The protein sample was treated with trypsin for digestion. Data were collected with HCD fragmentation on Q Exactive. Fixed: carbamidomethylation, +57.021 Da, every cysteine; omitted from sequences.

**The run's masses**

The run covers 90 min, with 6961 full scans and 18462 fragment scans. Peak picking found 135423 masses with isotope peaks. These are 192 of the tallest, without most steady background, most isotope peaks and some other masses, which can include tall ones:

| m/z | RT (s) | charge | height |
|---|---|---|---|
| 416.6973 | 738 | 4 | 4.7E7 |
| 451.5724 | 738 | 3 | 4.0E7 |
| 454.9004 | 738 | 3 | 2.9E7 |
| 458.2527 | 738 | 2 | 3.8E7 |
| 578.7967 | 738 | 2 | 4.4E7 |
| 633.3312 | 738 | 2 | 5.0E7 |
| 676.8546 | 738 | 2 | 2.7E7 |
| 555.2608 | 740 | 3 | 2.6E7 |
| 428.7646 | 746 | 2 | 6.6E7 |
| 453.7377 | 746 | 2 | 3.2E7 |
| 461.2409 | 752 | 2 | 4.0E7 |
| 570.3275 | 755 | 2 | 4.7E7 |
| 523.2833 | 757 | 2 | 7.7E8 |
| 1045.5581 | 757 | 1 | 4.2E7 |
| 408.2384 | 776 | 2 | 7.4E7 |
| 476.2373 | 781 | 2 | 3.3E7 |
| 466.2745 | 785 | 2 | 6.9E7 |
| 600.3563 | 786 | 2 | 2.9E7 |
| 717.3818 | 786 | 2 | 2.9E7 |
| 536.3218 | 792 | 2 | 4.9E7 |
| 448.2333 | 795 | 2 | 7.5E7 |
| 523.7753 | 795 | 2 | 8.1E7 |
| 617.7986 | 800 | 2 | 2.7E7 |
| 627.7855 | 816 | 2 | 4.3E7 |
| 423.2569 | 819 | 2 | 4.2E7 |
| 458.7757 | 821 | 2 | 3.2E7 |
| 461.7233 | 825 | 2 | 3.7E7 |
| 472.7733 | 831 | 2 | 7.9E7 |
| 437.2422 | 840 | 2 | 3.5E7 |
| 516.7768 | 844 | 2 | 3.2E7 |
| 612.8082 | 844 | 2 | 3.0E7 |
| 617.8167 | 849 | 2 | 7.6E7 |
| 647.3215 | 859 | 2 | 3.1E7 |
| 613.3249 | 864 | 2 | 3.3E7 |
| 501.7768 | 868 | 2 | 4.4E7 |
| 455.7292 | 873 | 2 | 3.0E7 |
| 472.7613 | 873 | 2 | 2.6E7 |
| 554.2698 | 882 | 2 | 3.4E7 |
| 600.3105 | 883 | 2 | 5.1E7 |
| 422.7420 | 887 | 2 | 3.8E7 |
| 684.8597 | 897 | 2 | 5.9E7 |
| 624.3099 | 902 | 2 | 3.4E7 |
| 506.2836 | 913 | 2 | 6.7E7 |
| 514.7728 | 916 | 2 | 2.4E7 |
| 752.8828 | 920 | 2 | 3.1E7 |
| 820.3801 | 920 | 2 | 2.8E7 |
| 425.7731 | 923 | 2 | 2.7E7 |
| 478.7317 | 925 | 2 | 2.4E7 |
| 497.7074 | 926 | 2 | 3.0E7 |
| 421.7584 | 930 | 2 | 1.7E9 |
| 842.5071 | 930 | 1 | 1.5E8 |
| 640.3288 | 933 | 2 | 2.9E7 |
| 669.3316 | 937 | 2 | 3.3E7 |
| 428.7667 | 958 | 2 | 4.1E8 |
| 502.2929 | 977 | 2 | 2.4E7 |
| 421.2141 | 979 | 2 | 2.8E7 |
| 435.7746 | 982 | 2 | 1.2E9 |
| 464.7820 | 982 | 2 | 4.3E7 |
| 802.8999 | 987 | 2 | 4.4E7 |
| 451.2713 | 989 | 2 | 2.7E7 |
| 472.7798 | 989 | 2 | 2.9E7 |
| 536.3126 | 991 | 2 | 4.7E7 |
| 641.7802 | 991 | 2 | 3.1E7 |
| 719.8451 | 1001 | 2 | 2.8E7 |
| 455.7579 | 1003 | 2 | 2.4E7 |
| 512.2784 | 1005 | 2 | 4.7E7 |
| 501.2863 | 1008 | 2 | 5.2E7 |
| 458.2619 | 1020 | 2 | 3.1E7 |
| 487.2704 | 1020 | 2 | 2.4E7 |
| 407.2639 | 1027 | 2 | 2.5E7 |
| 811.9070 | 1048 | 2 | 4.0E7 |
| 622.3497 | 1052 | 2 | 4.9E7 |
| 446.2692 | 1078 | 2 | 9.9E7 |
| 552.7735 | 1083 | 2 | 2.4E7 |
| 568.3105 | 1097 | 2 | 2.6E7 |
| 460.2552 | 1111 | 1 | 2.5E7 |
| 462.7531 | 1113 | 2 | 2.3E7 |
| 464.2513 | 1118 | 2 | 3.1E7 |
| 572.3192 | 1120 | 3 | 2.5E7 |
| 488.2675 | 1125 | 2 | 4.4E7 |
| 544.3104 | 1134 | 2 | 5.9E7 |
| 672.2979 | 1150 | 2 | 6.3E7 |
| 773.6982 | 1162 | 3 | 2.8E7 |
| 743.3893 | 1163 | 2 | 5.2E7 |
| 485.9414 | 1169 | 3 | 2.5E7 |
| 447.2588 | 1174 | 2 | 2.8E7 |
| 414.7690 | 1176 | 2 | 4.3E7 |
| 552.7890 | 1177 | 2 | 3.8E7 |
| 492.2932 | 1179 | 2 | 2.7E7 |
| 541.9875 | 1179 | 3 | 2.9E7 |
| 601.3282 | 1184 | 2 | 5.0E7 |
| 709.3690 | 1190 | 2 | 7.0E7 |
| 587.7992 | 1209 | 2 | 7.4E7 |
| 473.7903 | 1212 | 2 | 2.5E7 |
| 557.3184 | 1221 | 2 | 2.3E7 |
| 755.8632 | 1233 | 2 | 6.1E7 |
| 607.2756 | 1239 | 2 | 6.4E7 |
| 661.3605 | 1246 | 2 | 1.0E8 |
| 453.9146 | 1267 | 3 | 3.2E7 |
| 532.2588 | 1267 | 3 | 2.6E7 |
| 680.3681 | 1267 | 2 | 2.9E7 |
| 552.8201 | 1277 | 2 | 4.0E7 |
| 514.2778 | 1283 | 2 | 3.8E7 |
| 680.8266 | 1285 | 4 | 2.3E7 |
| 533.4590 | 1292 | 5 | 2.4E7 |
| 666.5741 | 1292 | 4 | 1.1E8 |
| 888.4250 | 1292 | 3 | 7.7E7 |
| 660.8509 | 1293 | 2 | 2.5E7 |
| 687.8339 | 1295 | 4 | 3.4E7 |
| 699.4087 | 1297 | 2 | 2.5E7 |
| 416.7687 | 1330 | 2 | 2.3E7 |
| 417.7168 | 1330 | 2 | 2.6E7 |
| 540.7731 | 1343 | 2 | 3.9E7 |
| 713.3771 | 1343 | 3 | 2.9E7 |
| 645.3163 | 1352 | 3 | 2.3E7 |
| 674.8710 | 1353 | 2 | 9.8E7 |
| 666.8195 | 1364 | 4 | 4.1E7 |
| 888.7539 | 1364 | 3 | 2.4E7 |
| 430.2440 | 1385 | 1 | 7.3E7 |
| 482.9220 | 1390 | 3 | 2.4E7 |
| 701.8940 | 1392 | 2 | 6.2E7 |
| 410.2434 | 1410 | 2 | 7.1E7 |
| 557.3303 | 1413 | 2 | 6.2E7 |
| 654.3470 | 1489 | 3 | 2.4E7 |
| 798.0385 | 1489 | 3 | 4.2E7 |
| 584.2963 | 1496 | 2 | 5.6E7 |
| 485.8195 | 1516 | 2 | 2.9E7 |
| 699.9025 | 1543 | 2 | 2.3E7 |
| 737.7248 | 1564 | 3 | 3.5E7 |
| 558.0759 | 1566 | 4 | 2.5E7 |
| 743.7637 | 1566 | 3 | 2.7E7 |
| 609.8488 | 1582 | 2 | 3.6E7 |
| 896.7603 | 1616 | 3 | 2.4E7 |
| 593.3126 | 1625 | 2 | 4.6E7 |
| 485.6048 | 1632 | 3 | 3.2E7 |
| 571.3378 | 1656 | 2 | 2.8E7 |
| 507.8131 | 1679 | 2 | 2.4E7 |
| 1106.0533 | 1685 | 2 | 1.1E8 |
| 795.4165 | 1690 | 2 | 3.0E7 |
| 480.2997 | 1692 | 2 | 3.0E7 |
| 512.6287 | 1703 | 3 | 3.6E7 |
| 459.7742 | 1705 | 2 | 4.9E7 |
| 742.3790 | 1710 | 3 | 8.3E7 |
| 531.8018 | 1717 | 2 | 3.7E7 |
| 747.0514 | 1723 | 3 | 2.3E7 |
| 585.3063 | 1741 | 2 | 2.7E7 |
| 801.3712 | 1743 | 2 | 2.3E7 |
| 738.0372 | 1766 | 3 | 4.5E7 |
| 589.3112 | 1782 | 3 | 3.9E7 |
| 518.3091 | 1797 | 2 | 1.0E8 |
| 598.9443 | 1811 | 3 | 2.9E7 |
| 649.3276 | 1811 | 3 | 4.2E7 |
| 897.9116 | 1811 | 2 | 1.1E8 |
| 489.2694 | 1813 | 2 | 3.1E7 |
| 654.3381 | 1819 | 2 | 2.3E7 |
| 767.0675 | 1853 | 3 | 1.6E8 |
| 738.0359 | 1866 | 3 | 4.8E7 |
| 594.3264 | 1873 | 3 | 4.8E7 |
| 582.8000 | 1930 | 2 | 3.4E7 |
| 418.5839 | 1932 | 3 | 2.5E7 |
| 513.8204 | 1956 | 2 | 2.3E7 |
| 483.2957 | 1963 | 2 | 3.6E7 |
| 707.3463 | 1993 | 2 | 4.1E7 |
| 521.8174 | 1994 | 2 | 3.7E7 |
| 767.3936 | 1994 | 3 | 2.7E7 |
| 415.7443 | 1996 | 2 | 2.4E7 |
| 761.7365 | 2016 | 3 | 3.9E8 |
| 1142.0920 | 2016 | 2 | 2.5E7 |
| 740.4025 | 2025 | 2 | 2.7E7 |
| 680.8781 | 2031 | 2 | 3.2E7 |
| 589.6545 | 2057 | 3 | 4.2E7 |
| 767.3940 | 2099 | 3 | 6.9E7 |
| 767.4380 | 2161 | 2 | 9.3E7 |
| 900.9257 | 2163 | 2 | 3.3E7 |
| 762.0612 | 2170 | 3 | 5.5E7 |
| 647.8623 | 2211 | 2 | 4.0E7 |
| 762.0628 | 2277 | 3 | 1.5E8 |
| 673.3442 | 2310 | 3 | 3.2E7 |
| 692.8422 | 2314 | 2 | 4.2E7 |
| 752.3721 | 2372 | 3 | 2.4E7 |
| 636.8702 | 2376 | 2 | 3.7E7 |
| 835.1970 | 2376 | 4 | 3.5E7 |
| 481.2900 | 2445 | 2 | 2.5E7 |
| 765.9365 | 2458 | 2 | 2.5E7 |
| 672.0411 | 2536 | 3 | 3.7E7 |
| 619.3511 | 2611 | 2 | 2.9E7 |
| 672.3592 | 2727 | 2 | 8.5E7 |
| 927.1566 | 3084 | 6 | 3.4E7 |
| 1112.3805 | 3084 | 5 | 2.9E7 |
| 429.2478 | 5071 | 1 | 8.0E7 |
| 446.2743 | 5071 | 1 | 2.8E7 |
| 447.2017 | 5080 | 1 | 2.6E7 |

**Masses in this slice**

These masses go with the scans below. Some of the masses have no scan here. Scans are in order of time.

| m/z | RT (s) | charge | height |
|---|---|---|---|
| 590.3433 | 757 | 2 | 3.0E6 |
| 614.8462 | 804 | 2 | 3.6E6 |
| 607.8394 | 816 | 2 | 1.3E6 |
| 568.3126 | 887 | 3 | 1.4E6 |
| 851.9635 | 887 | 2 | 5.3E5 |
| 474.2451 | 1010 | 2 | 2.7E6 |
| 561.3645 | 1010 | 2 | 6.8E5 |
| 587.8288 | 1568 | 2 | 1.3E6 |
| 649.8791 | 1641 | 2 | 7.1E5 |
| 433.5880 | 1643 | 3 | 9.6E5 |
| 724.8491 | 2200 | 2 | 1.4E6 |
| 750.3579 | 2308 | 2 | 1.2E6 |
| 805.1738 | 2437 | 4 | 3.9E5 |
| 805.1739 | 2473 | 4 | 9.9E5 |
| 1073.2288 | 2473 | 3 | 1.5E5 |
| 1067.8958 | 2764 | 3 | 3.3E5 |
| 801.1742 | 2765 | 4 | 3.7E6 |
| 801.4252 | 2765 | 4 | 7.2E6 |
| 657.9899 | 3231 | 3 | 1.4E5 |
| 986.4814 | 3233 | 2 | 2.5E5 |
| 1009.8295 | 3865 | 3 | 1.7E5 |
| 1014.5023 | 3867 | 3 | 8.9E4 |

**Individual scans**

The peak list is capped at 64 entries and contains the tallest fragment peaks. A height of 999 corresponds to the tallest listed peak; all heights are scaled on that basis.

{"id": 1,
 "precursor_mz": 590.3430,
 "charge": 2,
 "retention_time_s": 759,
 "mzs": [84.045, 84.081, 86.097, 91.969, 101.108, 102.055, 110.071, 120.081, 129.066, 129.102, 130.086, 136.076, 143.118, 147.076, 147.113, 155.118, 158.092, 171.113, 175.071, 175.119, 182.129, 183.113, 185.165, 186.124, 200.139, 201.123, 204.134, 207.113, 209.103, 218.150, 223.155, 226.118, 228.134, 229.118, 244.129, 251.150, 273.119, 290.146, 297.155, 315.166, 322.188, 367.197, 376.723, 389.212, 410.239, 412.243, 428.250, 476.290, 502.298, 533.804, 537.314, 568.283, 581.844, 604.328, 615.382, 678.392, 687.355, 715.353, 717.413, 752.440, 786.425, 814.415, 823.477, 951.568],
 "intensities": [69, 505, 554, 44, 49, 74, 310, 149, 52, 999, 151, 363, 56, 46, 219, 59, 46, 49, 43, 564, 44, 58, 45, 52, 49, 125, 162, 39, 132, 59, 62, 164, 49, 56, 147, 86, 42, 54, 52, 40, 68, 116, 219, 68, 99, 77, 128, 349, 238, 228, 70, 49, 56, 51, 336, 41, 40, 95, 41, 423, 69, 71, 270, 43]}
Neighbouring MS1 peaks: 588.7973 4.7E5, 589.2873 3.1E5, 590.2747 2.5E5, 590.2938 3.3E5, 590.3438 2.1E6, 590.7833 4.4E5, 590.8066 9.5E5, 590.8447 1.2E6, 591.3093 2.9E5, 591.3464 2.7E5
Candidate: IDKAHLLVDR (fairly high)
Identified fragments:
m/z 84.081: imm K-NH3
m/z 86.097: imm L/I
m/z 101.108: imm K
m/z 110.071: imm H
m/z 158.092: y1-NH3
m/z 175.119: y1
m/z 200.139: internal-KA
m/z 201.123: a2
m/z 209.103: internal-AH
m/z 223.155: internal-HL-CO
m/z 229.118: b2
m/z 244.129: internal-DK
m/z 251.150: internal-HL
m/z 273.119: y2-NH3
m/z 290.146: y2
m/z 315.166: internal-DKA
m/z 322.188: internal-AHL
m/z 376.723: y6++
m/z 389.212: y3
m/z 410.239: b4-H2O
m/z 412.243: y7++
m/z 428.250: b4
m/z 476.290: y8++
m/z 502.298: y4
m/z 533.804: y9++
m/z 615.382: y5
m/z 678.392: b6
m/z 752.440: y6
m/z 823.477: y7
m/z 951.568: y8

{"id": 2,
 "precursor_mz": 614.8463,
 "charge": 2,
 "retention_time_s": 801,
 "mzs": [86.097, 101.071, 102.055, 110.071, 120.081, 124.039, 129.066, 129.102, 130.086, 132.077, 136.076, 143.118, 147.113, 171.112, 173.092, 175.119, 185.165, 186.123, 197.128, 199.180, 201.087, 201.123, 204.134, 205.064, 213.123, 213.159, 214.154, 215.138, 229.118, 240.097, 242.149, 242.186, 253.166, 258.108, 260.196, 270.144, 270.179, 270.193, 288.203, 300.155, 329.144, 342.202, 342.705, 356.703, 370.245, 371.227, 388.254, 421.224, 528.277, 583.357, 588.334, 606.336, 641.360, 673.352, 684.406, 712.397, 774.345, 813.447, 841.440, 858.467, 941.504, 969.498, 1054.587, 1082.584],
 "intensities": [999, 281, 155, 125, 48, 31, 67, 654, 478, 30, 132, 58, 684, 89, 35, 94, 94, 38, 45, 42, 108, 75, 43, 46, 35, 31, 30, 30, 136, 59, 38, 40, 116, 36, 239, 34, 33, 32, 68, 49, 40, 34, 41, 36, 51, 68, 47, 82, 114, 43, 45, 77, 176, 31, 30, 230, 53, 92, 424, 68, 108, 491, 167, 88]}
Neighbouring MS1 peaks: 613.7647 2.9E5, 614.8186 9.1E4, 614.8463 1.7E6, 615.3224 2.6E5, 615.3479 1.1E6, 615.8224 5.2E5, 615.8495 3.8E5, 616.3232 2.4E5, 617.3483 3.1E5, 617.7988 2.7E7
Candidate: no reliable match

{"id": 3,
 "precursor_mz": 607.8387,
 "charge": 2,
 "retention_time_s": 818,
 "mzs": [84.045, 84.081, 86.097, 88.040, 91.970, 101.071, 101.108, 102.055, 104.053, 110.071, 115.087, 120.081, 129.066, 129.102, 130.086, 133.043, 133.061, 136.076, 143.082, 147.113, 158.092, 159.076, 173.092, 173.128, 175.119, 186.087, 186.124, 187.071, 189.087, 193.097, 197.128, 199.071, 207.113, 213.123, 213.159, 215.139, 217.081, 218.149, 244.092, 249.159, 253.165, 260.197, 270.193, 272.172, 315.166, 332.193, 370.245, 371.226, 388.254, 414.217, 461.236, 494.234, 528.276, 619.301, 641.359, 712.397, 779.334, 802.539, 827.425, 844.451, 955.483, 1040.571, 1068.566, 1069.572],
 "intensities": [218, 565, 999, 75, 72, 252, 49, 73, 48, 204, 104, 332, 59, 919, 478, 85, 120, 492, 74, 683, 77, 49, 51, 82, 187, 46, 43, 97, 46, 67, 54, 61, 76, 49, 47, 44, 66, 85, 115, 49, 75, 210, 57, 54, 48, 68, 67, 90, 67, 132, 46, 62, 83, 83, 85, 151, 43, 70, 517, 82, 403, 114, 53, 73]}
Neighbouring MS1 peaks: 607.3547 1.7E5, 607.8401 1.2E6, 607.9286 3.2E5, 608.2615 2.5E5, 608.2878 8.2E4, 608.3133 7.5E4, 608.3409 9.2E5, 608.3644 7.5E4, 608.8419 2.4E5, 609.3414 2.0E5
Candidate: LREEIADQIK (fairly high)
Identified fragments:
m/z 84.045: imm E-H2O
m/z 84.081: imm K-NH3
m/z 86.097: imm L/I
m/z 88.040: imm D
m/z 101.071: imm Q
m/z 101.108: imm K
m/z 102.055: imm E
m/z 129.102: y1-H2O
m/z 130.086: y1-NH3
m/z 147.113: y1
m/z 159.076: internal-AD-CO
m/z 187.071: internal-AD
m/z 244.092: internal-DQ
m/z 253.165: b2-NH3
m/z 260.197: y2
m/z 270.193: b2
m/z 370.245: y3-H2O
m/z 371.226: y3-NH3
m/z 388.254: y3
m/z 414.217: b7++
m/z 528.276: b4
m/z 641.359: b5
m/z 712.397: b6
m/z 827.425: b7
m/z 955.483: b8
m/z 1040.571: a9
m/z 1068.566: b9

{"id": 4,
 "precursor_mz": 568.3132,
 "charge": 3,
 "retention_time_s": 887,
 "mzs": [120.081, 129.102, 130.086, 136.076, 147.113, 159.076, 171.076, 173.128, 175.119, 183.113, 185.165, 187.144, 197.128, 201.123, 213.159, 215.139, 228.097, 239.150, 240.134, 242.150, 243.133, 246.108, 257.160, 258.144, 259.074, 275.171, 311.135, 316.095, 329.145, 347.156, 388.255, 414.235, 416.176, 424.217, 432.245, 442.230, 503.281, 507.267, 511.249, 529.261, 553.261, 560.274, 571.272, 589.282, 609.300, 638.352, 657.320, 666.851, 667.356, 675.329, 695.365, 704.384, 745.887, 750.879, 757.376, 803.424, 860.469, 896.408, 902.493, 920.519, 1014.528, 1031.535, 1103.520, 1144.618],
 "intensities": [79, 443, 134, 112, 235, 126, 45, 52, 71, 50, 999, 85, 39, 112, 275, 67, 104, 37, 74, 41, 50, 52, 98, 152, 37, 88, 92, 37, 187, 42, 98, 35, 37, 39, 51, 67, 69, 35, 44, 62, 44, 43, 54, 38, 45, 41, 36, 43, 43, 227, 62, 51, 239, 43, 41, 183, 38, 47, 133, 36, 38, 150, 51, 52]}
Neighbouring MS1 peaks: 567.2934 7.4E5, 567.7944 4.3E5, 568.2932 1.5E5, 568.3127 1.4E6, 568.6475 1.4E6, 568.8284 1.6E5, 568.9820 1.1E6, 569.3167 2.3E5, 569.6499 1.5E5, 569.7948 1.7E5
Candidate: LVTGSTIEVKGDDIQK (high)
Identified fragments:
m/z 129.102: y1-H2O
m/z 130.086: y1-NH3
m/z 147.113: y1
m/z 159.076: internal-TG
m/z 173.128: internal-VT-CO
m/z 183.113: internal-VT-H2O
m/z 185.165: a2
m/z 187.144: internal-TI-CO
m/z 197.128: internal-TI-H2O
m/z 201.123: internal-VT
m/z 213.159: b2
m/z 215.139: internal-TI
m/z 228.097: internal-TGS-H2O
m/z 242.150: internal-IQ
m/z 243.133: internal-IE
m/z 246.108: internal-TGS
m/z 257.160: y2-H2O
m/z 258.144: y2-NH3
m/z 275.171: y2
m/z 347.156: internal-TGST
m/z 388.255: y3
m/z 414.235: internal-EVKG
m/z 416.176: internal-KGDD
m/z 503.281: y4
m/z 507.267: y9-H2O++
m/z 657.320: y6-H2O
m/z 666.851: y12++
m/z 667.356: y12++ 13C
m/z 675.329: y6
m/z 695.365: y13++
m/z 745.887: y14++
m/z 803.424: y7
m/z 902.493: y8
m/z 1031.535: y9
m/z 1144.618: y10

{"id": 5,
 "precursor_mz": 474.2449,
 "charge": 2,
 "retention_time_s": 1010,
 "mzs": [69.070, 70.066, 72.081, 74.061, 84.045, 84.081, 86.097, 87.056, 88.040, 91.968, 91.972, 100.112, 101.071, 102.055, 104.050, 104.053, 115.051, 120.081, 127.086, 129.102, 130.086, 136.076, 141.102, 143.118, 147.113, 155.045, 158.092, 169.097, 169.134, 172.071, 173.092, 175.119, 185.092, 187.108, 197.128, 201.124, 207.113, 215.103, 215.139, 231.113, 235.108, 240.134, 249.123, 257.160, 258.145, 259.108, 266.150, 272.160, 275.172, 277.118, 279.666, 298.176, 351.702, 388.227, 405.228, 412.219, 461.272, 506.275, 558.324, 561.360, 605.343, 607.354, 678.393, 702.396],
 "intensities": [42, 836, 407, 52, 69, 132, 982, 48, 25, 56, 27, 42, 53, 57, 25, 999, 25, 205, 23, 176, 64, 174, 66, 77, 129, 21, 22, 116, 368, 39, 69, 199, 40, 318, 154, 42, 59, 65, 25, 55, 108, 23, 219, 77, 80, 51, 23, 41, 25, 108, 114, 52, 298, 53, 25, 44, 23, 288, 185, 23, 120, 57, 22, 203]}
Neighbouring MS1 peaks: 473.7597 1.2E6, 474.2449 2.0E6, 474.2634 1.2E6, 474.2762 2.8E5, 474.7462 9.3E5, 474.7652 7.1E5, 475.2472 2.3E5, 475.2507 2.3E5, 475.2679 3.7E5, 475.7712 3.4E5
Candidate: GGMPVTMVR (fairly high)
Identified fragments:
m/z 70.066: imm P
m/z 72.081: imm V
m/z 74.061: imm T
m/z 87.056: a2
m/z 104.053: imm M
m/z 115.051: b2
m/z 158.092: y1-NH3
m/z 169.134: internal-PV-CO
m/z 175.119: y1
m/z 197.128: internal-PV
m/z 201.124: internal-VT
m/z 257.160: y2-NH3
m/z 298.176: internal-PVT
m/z 351.702: y6++
m/z 405.228: y3
m/z 506.275: y4
m/z 605.343: y5
m/z 702.396: y6

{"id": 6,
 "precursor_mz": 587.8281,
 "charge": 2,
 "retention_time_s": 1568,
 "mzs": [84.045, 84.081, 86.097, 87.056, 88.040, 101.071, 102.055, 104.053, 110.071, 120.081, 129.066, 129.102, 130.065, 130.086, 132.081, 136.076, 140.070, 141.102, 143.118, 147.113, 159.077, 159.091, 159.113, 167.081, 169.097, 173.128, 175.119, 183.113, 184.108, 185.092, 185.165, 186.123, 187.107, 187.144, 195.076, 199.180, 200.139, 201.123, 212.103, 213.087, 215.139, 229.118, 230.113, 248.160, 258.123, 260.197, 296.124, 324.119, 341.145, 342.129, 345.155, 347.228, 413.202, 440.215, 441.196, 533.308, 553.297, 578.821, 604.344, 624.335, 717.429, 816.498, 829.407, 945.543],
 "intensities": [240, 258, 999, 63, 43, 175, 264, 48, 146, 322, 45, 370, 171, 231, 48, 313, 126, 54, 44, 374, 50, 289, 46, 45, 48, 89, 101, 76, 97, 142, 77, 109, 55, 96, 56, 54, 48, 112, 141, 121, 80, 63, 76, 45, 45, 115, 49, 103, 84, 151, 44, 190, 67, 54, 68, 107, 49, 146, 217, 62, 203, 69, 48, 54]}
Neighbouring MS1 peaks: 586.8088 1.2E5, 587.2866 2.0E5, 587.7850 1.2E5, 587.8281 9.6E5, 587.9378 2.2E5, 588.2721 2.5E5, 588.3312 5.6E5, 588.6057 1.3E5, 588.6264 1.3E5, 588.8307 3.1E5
Candidate: QTEVIAWSIK (high)
Identified fragments:
m/z 84.045: imm E-H2O
m/z 84.081: imm K-NH3
m/z 86.097: imm L/I
m/z 101.071: a1
m/z 102.055: imm E
m/z 129.102: y1-H2O
m/z 130.086: y1-NH3
m/z 147.113: y1
m/z 159.091: imm W
m/z 173.128: internal-SI-CO
m/z 183.113: internal-SI-H2O
m/z 201.123: internal-SI
m/z 212.103: b2-H2O
m/z 213.087: b2-NH3
m/z 229.118: internal-EV
m/z 230.113: b2
m/z 258.123: internal-AW
m/z 260.197: y2
m/z 341.145: b3-H2O
m/z 342.129: b3-NH3
m/z 345.155: internal-AWS
m/z 347.228: y3
m/z 440.215: b4-H2O
m/z 441.196: b4-NH3
m/z 533.308: y4
m/z 553.297: b5-H2O
m/z 578.821: precursor-H2O++
m/z 604.344: y5
m/z 624.335: b6-H2O
m/z 717.429: y6
m/z 816.498: y7
m/z 945.543: y8

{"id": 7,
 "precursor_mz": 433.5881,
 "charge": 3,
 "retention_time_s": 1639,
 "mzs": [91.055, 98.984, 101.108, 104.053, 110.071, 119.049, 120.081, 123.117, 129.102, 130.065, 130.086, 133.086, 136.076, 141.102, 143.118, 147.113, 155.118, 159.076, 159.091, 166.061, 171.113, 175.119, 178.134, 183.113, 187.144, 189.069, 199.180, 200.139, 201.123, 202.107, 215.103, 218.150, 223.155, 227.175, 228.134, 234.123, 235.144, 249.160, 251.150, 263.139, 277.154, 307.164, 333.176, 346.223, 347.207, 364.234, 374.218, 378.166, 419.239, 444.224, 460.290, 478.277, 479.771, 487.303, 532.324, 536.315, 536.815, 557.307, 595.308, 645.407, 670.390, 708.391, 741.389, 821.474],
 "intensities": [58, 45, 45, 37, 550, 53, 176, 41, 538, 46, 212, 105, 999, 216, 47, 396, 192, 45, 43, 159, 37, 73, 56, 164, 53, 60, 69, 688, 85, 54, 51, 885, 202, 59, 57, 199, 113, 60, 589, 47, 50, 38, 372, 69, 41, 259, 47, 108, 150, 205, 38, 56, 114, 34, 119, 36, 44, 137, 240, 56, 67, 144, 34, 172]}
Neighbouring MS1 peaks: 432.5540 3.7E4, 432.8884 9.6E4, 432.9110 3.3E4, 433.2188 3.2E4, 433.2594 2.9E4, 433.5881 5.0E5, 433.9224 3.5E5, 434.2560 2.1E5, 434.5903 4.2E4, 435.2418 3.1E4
Candidate: NILHILYVDAK (high)
Identified fragments:
m/z 101.108: imm K
m/z 110.071: imm H
m/z 129.102: y1-H2O
m/z 130.086: y1-NH3
m/z 136.076: imm Y
m/z 147.113: y1
m/z 199.180: internal-IL-CO
m/z 200.139: a2
m/z 201.123: y2-NH3
m/z 215.103: internal-VD
m/z 218.150: y2
m/z 223.155: internal-LH-CO
m/z 227.175: internal-IL
m/z 228.134: b2
m/z 235.144: internal-YV-CO
m/z 249.160: internal-LY-CO
m/z 251.150: internal-LH
m/z 263.139: internal-YV
m/z 277.154: internal-LY
m/z 333.176: y3
m/z 364.234: internal-ILH
m/z 378.166: internal-YVD
m/z 478.277: b4
m/z 479.771: y8++
m/z 536.315: y9++
m/z 536.815: y9++ 13C
m/z 595.308: y5
m/z 708.391: y6
m/z 821.474: y7

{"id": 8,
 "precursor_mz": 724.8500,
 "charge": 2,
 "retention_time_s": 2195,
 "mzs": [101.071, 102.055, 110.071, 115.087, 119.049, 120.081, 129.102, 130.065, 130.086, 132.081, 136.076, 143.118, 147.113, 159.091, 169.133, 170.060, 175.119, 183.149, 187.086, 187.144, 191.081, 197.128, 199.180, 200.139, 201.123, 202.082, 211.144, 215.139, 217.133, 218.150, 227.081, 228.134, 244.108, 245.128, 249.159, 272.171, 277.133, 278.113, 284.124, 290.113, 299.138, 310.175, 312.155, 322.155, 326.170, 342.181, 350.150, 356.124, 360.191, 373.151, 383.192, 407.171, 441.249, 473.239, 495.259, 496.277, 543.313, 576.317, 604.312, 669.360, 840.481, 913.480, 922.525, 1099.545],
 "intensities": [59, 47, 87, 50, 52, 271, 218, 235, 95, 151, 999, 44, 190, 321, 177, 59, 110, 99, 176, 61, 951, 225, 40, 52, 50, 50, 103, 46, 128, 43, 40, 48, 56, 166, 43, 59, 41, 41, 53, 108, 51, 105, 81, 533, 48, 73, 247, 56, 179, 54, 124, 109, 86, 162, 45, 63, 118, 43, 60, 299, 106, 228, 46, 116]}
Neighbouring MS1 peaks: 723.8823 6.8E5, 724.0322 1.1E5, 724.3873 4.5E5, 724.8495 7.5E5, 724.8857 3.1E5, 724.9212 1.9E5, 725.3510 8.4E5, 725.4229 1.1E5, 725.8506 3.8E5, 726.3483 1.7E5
Candidate: YWGEPFPVYYK (high)
Identified fragments:
m/z 102.055: imm E
m/z 120.081: imm F
m/z 129.102: y1-H2O
m/z 130.086: y1-NH3
m/z 136.076: imm Y
m/z 147.113: y1
m/z 159.091: imm W
m/z 169.133: internal-PV-CO
m/z 197.128: internal-PV
m/z 217.133: internal-PF-CO
m/z 244.108: internal-WG
m/z 245.128: internal-PF
m/z 284.124: internal-GEP
m/z 310.175: y2
m/z 322.155: a2
m/z 342.181: internal-PFP
m/z 350.150: b2
m/z 360.191: internal-PVY
m/z 373.151: internal-WGE
m/z 407.171: b3
m/z 441.249: internal-PFPV
m/z 473.239: y3
m/z 604.312: internal-PFPVY
m/z 669.360: y5
m/z 913.480: y7
m/z 1099.545: y9

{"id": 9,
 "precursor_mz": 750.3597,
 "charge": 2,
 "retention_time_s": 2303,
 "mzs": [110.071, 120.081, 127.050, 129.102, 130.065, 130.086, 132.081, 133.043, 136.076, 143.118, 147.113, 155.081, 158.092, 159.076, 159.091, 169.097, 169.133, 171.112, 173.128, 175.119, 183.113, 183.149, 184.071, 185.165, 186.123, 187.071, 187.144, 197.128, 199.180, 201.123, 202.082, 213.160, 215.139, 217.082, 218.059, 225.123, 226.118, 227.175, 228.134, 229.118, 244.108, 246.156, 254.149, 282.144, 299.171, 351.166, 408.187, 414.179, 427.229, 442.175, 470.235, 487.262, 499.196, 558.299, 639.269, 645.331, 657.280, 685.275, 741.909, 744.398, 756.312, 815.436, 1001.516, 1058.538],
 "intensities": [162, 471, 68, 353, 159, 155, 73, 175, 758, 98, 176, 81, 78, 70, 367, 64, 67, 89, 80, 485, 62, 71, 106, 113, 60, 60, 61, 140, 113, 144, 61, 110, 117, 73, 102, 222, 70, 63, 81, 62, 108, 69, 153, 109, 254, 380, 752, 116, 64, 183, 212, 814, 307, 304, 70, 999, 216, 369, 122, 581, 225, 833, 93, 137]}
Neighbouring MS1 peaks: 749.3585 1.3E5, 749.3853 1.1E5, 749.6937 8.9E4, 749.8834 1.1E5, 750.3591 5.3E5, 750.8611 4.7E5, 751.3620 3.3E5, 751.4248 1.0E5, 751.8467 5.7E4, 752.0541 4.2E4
Candidate: [-17.0265]-QLGCGWAVSAPGSAR (high)
Identified fragments:
m/z 133.043: imm C(cam)
m/z 143.118: internal-LG-CO
m/z 155.081: internal-PG
m/z 158.092: y1-NH3
m/z 159.076: internal-SA
m/z 159.091: imm W
m/z 169.097: internal-AP
m/z 171.112: internal-LG
m/z 175.119: y1
m/z 197.128: a2
m/z 218.059: internal-GC
m/z 225.123: b2
m/z 226.118: internal-APG
m/z 244.108: internal-GW
m/z 246.156: y2
m/z 254.149: a3
m/z 282.144: b3
m/z 414.179: a4
m/z 442.175: b4
m/z 470.235: y5-NH3
m/z 487.262: y5
m/z 499.196: b5
m/z 558.299: y6
m/z 645.331: y7
m/z 657.280: a6
m/z 685.275: b6
m/z 744.398: y8
m/z 756.312: b7
m/z 815.436: y9
m/z 1001.516: y10
m/z 1058.538: y11

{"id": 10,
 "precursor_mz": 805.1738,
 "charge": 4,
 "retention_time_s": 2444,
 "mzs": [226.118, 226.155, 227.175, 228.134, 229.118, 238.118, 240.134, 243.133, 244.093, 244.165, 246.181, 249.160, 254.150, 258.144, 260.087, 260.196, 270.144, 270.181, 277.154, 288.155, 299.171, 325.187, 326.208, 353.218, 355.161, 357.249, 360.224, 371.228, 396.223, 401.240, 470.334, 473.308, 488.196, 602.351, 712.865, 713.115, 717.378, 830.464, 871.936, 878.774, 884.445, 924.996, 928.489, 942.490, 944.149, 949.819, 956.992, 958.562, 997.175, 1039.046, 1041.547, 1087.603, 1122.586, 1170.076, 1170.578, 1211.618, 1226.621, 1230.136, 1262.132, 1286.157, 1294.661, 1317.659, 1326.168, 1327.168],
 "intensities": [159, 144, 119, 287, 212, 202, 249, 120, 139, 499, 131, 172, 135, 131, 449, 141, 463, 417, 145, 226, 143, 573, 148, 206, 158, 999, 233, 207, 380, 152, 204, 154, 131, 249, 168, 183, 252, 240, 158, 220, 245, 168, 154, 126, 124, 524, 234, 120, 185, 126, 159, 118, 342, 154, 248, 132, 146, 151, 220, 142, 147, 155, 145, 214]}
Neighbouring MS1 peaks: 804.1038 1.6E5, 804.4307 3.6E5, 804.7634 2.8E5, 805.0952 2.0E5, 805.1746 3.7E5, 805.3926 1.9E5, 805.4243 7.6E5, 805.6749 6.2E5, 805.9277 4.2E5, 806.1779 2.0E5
Candidate: VLGTPVQAIM[+15.9949]DTEDRELFVEKLDEINVK (high)
Identified fragments:
m/z 246.181: y2
m/z 270.181: b3
m/z 299.171: internal-VQA
m/z 325.187: internal-PVQ
m/z 353.218: b4-H2O
m/z 360.224: y3
m/z 371.228: b4
m/z 396.223: y10+++
m/z 473.308: y4
m/z 602.351: y5
m/z 717.378: y6
m/z 830.464: y7
m/z 884.445: y22+++
m/z 949.819: y24+++
m/z 958.562: y8
m/z 1039.046: y17++
m/z 1087.603: y9
m/z 1170.076: y19++
m/z 1170.578: y19++ 13C
m/z 1226.621: y20++
m/z 1230.136: y21-CH4SO++
m/z 1262.132: y21++
m/z 1317.659: y22-NH3++
m/z 1326.168: y22++

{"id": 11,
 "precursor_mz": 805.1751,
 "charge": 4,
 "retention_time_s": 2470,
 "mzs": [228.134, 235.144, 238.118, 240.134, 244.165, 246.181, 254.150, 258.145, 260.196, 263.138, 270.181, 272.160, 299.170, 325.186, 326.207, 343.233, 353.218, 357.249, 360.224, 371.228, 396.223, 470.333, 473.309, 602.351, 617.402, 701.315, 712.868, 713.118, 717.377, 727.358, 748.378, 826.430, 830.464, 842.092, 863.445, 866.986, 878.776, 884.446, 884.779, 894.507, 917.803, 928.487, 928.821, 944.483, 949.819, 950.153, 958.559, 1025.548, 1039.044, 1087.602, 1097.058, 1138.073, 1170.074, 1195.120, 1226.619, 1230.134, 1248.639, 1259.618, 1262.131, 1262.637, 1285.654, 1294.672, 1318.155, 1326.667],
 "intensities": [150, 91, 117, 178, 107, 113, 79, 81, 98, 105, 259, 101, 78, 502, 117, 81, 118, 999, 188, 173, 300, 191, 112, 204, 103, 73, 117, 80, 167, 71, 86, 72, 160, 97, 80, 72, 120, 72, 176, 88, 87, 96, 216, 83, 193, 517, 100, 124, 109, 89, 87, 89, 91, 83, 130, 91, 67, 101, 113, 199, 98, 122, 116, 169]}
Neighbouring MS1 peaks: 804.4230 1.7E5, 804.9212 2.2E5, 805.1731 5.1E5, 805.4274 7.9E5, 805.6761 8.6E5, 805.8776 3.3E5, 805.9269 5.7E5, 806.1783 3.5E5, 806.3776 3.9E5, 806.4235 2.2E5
The same precursor as scan 10 and at about the same time. Shared peaks include scan 10's y9, y10+++, y17++, y19++, y20++, y21++, y22+++ and y24+++.
Candidate: VLGTPVQAIM[+15.9949]DTEDRELFVEKLDEINVK (high)
Identified fragments:
m/z 246.181: y2
m/z 254.150: internal-LGT-H2O
m/z 270.181: b3
m/z 272.160: internal-LGT
m/z 299.170: internal-VQA
m/z 325.186: internal-PVQ
m/z 343.233: a4
m/z 353.218: b4-H2O
m/z 360.224: y3
m/z 371.228: b4
m/z 396.223: y10+++
m/z 473.309: y4
m/z 602.351: y5
m/z 717.377: y6
m/z 830.464: y7
m/z 884.446: y22+++
m/z 884.779: y22+++ 13C
m/z 949.819: y24+++
m/z 950.153: y24+++ 13C
m/z 958.559: y8
m/z 1039.044: y17++
m/z 1087.602: y9
m/z 1138.073: y19-CH4SO++
m/z 1170.074: y19++
m/z 1226.619: y20++
m/z 1230.134: y21-CH4SO++
m/z 1262.131: y21++
m/z 1262.637: y21++ 13C

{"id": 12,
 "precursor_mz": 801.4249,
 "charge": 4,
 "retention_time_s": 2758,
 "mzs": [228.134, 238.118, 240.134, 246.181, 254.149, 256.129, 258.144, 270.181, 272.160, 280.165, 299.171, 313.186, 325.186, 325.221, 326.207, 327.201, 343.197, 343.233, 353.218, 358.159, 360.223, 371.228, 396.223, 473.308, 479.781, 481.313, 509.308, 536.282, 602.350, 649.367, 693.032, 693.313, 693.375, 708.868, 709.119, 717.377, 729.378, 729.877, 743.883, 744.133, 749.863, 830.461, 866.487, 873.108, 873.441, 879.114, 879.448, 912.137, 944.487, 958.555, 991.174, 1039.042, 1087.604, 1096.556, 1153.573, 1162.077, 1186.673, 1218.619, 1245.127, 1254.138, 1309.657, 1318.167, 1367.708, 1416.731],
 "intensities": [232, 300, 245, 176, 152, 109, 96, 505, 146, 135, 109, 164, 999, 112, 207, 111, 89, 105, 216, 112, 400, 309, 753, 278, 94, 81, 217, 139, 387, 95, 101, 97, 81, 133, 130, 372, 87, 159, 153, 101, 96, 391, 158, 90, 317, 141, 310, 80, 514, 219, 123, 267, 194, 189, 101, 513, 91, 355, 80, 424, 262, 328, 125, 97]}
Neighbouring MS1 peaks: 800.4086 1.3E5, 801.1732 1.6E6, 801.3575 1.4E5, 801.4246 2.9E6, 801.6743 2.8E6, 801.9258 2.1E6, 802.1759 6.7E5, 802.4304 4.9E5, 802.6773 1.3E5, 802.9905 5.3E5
Candidate: VLGTPVQAIMDTEDRELFVEKLDEINVK isolated at M+1 (high)
Identified fragments:
m/z 228.134: internal-VQ
m/z 238.118: internal-GTP-H2O
m/z 240.134: internal-EK-H2O
m/z 246.181: y2
m/z 254.149: internal-LGT-H2O
m/z 256.129: internal-GTP
m/z 258.144: internal-EK
m/z 270.181: b3
m/z 272.160: internal-LGT
m/z 299.171: internal-VQA
m/z 313.186: internal-QAI
m/z 325.186: internal-PVQ
m/z 327.201: internal-INV
m/z 343.197: y3-NH3
m/z 343.233: a4
m/z 353.218: b4-H2O
m/z 358.159: internal-LDE
m/z 360.223: y3
m/z 371.228: b4
m/z 396.223: y10+++
m/z 473.308: y4
m/z 479.781: y8++
m/z 509.308: internal-PVQAI
m/z 602.350: y5
m/z 693.032: y17+++
m/z 717.377: y6
m/z 830.461: y7
m/z 866.487: y14++
m/z 879.114: y22+++
m/z 879.448: y22+++ 13C
m/z 912.137: y23+++
m/z 944.487: y24+++
m/z 958.555: y8
m/z 1039.042: y17++
m/z 1087.604: y9
m/z 1096.556: y18++
m/z 1153.573: y19-NH3++
m/z 1162.077: y19++
m/z 1186.673: y10
m/z 1218.619: y20++
m/z 1245.127: y21-H2O++
m/z 1254.138: y21++
m/z 1309.657: y22-NH3++
m/z 1318.167: y22++
m/z 1367.708: y23++

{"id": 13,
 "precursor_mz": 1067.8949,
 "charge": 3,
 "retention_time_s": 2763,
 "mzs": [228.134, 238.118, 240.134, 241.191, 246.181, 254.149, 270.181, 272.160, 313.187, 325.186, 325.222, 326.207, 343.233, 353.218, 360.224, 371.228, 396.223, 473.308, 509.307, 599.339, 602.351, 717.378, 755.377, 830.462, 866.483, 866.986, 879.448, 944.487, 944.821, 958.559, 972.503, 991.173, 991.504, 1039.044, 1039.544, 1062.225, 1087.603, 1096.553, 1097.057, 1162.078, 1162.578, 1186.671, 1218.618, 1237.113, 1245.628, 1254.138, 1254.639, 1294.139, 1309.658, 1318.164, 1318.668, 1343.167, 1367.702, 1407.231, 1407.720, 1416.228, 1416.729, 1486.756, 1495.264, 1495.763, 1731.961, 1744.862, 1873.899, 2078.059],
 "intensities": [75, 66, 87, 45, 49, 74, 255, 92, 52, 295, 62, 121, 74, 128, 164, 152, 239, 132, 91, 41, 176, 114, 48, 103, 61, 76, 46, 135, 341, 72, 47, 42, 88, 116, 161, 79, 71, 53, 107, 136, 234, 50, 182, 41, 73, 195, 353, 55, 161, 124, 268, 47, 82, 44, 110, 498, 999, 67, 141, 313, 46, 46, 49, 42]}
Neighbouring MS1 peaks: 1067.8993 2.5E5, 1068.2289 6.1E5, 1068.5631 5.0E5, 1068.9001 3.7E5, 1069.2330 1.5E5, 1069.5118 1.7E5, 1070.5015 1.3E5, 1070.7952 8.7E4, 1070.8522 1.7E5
Compared with scan 10, this peptide measures about 16.00 Da lighter. Shared peaks include scan 10's y3, y4, y5, y6, y7, y8, y9 and y17++. Shifted by that mass, divided by the ion's charge: scan 10's y19++ to 1162.078, y20++ to 1218.618, y21++ to 1254.138, y22++ to 1318.164.
Candidate: VLGTPVQAIMDTEDRELFVEKLDEINVK (high)
Identified fragments:
m/z 228.134: internal-VQ
m/z 246.181: y2
m/z 254.149: internal-LGT-H2O
m/z 270.181: b3
m/z 272.160: internal-LGT
m/z 313.187: internal-QAI
m/z 325.186: internal-PVQ
m/z 343.233: a4
m/z 353.218: b4-H2O
m/z 360.224: y3
m/z 371.228: b4
m/z 396.223: internal-PVQA
m/z 473.308: y4
m/z 509.307: internal-PVQAI
m/z 602.351: y5
m/z 717.378: y6
m/z 830.462: y7
m/z 866.483: y14++
m/z 866.986: y14++ 13C
m/z 958.559: y8
m/z 1039.044: y17++
m/z 1039.544: y17++ 13C
m/z 1062.225: precursor-NH3+++
m/z 1087.603: y9
m/z 1096.553: y18++
m/z 1097.057: y18++ 13C
m/z 1162.078: y19++
m/z 1162.578: y19++ 13C
m/z 1186.671: y10
m/z 1218.618: y20++
m/z 1245.628: y21-NH3++
m/z 1254.138: y21++
m/z 1254.639: y21++ 13C
m/z 1309.658: y22-NH3++
m/z 1318.164: y22++
m/z 1318.668: y22++ 13C
m/z 1367.702: y23++
m/z 1407.231: y24-H2O++
m/z 1407.720: y24-NH3++
m/z 1416.228: y24++
m/z 1416.729: y24++ 13C
m/z 1486.756: y26-NH3++
m/z 1495.264: y26++
m/z 1495.763: y26++ 13C
m/z 1731.961: y14

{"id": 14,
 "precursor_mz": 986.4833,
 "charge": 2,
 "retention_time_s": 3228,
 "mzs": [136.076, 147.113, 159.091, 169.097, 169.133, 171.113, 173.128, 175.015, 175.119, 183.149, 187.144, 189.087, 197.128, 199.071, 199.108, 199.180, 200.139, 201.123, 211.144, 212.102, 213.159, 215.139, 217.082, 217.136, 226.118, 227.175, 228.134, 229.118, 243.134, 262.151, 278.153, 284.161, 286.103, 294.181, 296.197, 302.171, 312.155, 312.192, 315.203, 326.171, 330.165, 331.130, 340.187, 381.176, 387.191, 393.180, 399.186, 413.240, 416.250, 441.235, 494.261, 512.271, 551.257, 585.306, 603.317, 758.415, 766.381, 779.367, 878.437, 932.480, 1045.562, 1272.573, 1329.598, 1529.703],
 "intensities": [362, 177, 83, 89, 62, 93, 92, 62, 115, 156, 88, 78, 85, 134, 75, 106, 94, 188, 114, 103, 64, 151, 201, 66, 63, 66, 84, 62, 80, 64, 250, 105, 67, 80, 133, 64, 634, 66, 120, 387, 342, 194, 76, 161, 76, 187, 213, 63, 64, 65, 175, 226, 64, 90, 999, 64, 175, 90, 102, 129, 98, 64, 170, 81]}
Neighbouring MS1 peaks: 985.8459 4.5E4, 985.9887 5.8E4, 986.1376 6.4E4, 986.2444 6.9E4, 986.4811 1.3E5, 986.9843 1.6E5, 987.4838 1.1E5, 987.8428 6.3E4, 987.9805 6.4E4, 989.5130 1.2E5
Candidate: DTILSIGFQCAYPLDMK (high)
Identified fragments:
m/z 136.076: imm Y
m/z 147.113: y1
m/z 171.113: internal-IG
m/z 173.128: internal-LS-CO
m/z 183.149: internal-PL-CO
m/z 187.144: internal-TI-CO
m/z 189.087: a2
m/z 197.128: internal-TI-H2O
m/z 199.071: b2-H2O
m/z 199.180: internal-IL-CO
m/z 201.123: internal-LS
m/z 211.144: internal-PL
m/z 215.139: internal-TI
m/z 217.082: b2
m/z 227.175: internal-IL
m/z 229.118: internal-LD
m/z 278.153: y2
m/z 302.171: a3
m/z 312.155: b3-H2O
m/z 326.171: internal-PLD
m/z 330.165: b3
m/z 393.180: y3
m/z 512.271: b5-H2O
m/z 585.306: y5-H2O
m/z 603.317: y5
m/z 766.381: y6
m/z 878.437: y15++
m/z 1272.573: y10
m/z 1329.598: y11
m/z 1529.703: y13

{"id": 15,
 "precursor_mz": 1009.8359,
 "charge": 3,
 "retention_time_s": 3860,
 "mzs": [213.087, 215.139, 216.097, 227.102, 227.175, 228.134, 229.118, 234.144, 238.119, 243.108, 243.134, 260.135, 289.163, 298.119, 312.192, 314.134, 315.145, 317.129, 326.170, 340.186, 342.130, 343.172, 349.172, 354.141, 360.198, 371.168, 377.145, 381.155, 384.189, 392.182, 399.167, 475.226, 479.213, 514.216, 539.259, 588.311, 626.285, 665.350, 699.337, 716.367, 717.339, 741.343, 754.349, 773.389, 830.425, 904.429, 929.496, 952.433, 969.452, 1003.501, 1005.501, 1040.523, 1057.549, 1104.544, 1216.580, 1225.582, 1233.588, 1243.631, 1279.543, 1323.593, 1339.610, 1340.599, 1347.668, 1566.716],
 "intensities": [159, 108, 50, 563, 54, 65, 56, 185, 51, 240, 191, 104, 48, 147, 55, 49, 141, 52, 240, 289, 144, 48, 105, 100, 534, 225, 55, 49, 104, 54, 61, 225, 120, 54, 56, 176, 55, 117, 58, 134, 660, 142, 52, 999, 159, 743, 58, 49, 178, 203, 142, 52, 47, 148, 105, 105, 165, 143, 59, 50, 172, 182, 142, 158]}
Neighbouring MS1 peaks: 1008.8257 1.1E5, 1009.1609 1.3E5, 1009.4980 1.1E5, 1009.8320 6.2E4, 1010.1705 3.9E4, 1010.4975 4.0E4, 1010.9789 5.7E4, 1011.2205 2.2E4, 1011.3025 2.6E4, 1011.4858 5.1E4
Candidate: GANQPASQELDLDPEILETVMGQLDANR isolated at M+3 (high)
Identified fragments:
m/z 213.087: internal-DP
m/z 215.139: internal-EL-CO
m/z 216.097: internal-SQ
m/z 227.102: internal-PE
m/z 227.175: internal-IL
m/z 229.118: internal-LD
m/z 238.119: y4++
m/z 243.108: b3
m/z 243.134: internal-EL
m/z 289.163: y2
m/z 317.129: internal-MGQ
m/z 326.170: internal-LDP
m/z 340.186: internal-PEI
m/z 342.130: internal-DPE
m/z 343.172: y3-NH3
m/z 354.141: b4-NH3
m/z 360.198: y3
m/z 371.168: b4
m/z 384.189: internal-QPAS
m/z 475.226: y4
m/z 539.259: b6
m/z 588.311: y5
m/z 626.285: b7
m/z 699.337: y6-NH3
m/z 716.367: y6
m/z 754.349: b8
m/z 773.389: y7
m/z 904.429: y8
m/z 1003.501: y9
m/z 1104.544: y10
m/z 1233.588: y11
m/z 1339.610: b13

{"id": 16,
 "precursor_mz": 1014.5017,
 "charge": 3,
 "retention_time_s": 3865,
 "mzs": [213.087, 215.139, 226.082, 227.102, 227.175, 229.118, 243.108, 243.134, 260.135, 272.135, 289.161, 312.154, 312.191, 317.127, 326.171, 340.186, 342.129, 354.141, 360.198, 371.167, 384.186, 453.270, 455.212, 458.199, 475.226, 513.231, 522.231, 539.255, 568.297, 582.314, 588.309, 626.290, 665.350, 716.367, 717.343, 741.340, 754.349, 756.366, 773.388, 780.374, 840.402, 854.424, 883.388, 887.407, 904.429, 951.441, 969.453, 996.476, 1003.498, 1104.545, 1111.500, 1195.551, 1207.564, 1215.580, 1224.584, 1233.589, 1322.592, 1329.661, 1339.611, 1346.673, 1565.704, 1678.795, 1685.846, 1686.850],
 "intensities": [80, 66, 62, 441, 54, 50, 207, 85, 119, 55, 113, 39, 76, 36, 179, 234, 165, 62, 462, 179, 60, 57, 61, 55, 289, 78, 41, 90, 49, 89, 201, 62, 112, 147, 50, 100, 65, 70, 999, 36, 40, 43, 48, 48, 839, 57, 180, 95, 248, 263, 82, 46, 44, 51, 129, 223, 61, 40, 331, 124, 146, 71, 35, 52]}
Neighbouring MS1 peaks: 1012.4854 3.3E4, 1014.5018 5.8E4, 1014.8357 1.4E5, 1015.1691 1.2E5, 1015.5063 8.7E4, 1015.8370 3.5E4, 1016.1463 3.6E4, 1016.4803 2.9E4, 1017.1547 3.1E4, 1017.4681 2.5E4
Candidate: GANQPASQELDLDP[+15.9949]EILETVMGQLDANR isolated at M+1 (fairly high)
Identified fragments:
m/z 215.139: internal-EL-CO
m/z 226.082: b3-NH3
m/z 227.175: internal-IL
m/z 229.118: internal-LD
m/z 243.108: b3
m/z 243.134: internal-EL
m/z 272.135: y2-NH3
m/z 289.161: y2
m/z 317.127: internal-MGQ
m/z 354.141: b4-NH3
m/z 360.198: y3
m/z 371.167: b4
m/z 384.186: internal-QPAS
m/z 458.199: y4-NH3
m/z 475.226: y4
m/z 513.231: internal-PASQE
m/z 522.231: b6-NH3
m/z 539.255: b6
m/z 588.309: y5
m/z 626.290: b7
m/z 716.367: y6
m/z 754.349: b8
m/z 756.366: y7-NH3
m/z 773.388: y7
m/z 883.388: b9
m/z 887.407: y8-NH3
m/z 904.429: y8
m/z 996.476: b10
m/z 1003.498: y9
m/z 1104.545: y10
m/z 1111.500: b11
m/z 1207.564: b12-NH3
m/z 1215.580: y11-H2O
m/z 1224.584: b12
m/z 1233.589: y11
m/z 1322.592: b13-NH3
m/z 1339.611: b13
m/z 1346.673: y12

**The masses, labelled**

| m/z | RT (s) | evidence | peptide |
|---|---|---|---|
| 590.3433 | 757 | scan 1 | IDKAHLLVDR |
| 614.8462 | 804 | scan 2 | unknown |
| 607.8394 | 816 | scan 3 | LREEIADQIK |
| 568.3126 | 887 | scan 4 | LVTGSTIEVKGDDIQK |
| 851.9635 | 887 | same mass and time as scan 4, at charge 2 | LVTGSTIEVKGDDIQK |
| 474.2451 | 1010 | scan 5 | GGMPVTMVR |
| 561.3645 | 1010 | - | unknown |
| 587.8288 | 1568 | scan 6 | QTEVIAWSIK |
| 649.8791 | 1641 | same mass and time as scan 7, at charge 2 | NILHILYVDAK |
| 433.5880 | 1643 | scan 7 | NILHILYVDAK |
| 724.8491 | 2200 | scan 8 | YWGEPFPVYYK |
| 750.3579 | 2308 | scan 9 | [-17.0265]-QLGCGWAVSAPGSAR |
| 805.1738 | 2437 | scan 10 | VLGTPVQAIM[+15.9949]DTEDRELFVEKLDEINVK |
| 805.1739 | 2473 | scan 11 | VLGTPVQAIM[+15.9949]DTEDRELFVEKLDEINVK |
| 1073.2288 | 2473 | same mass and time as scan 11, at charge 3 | VLGTPVQAIM[+15.9949]DTEDRELFVEKLDEINVK |
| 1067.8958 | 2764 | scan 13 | VLGTPVQAIMDTEDRELFVEKLDEINVK |
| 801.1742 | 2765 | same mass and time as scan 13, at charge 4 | VLGTPVQAIMDTEDRELFVEKLDEINVK |
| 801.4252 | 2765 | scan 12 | VLGTPVQAIMDTEDRELFVEKLDEINVK isolated at M+1 |
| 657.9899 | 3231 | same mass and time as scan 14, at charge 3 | DTILSIGFQCAYPLDMK |
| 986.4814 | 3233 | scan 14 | DTILSIGFQCAYPLDMK |
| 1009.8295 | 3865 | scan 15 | GANQPASQELDLDPEILETVMGQLDANR isolated at M+3 |
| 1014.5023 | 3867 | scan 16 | GANQPASQELDLDP[+15.9949]EILETVMGQLDANR isolated at M+1 |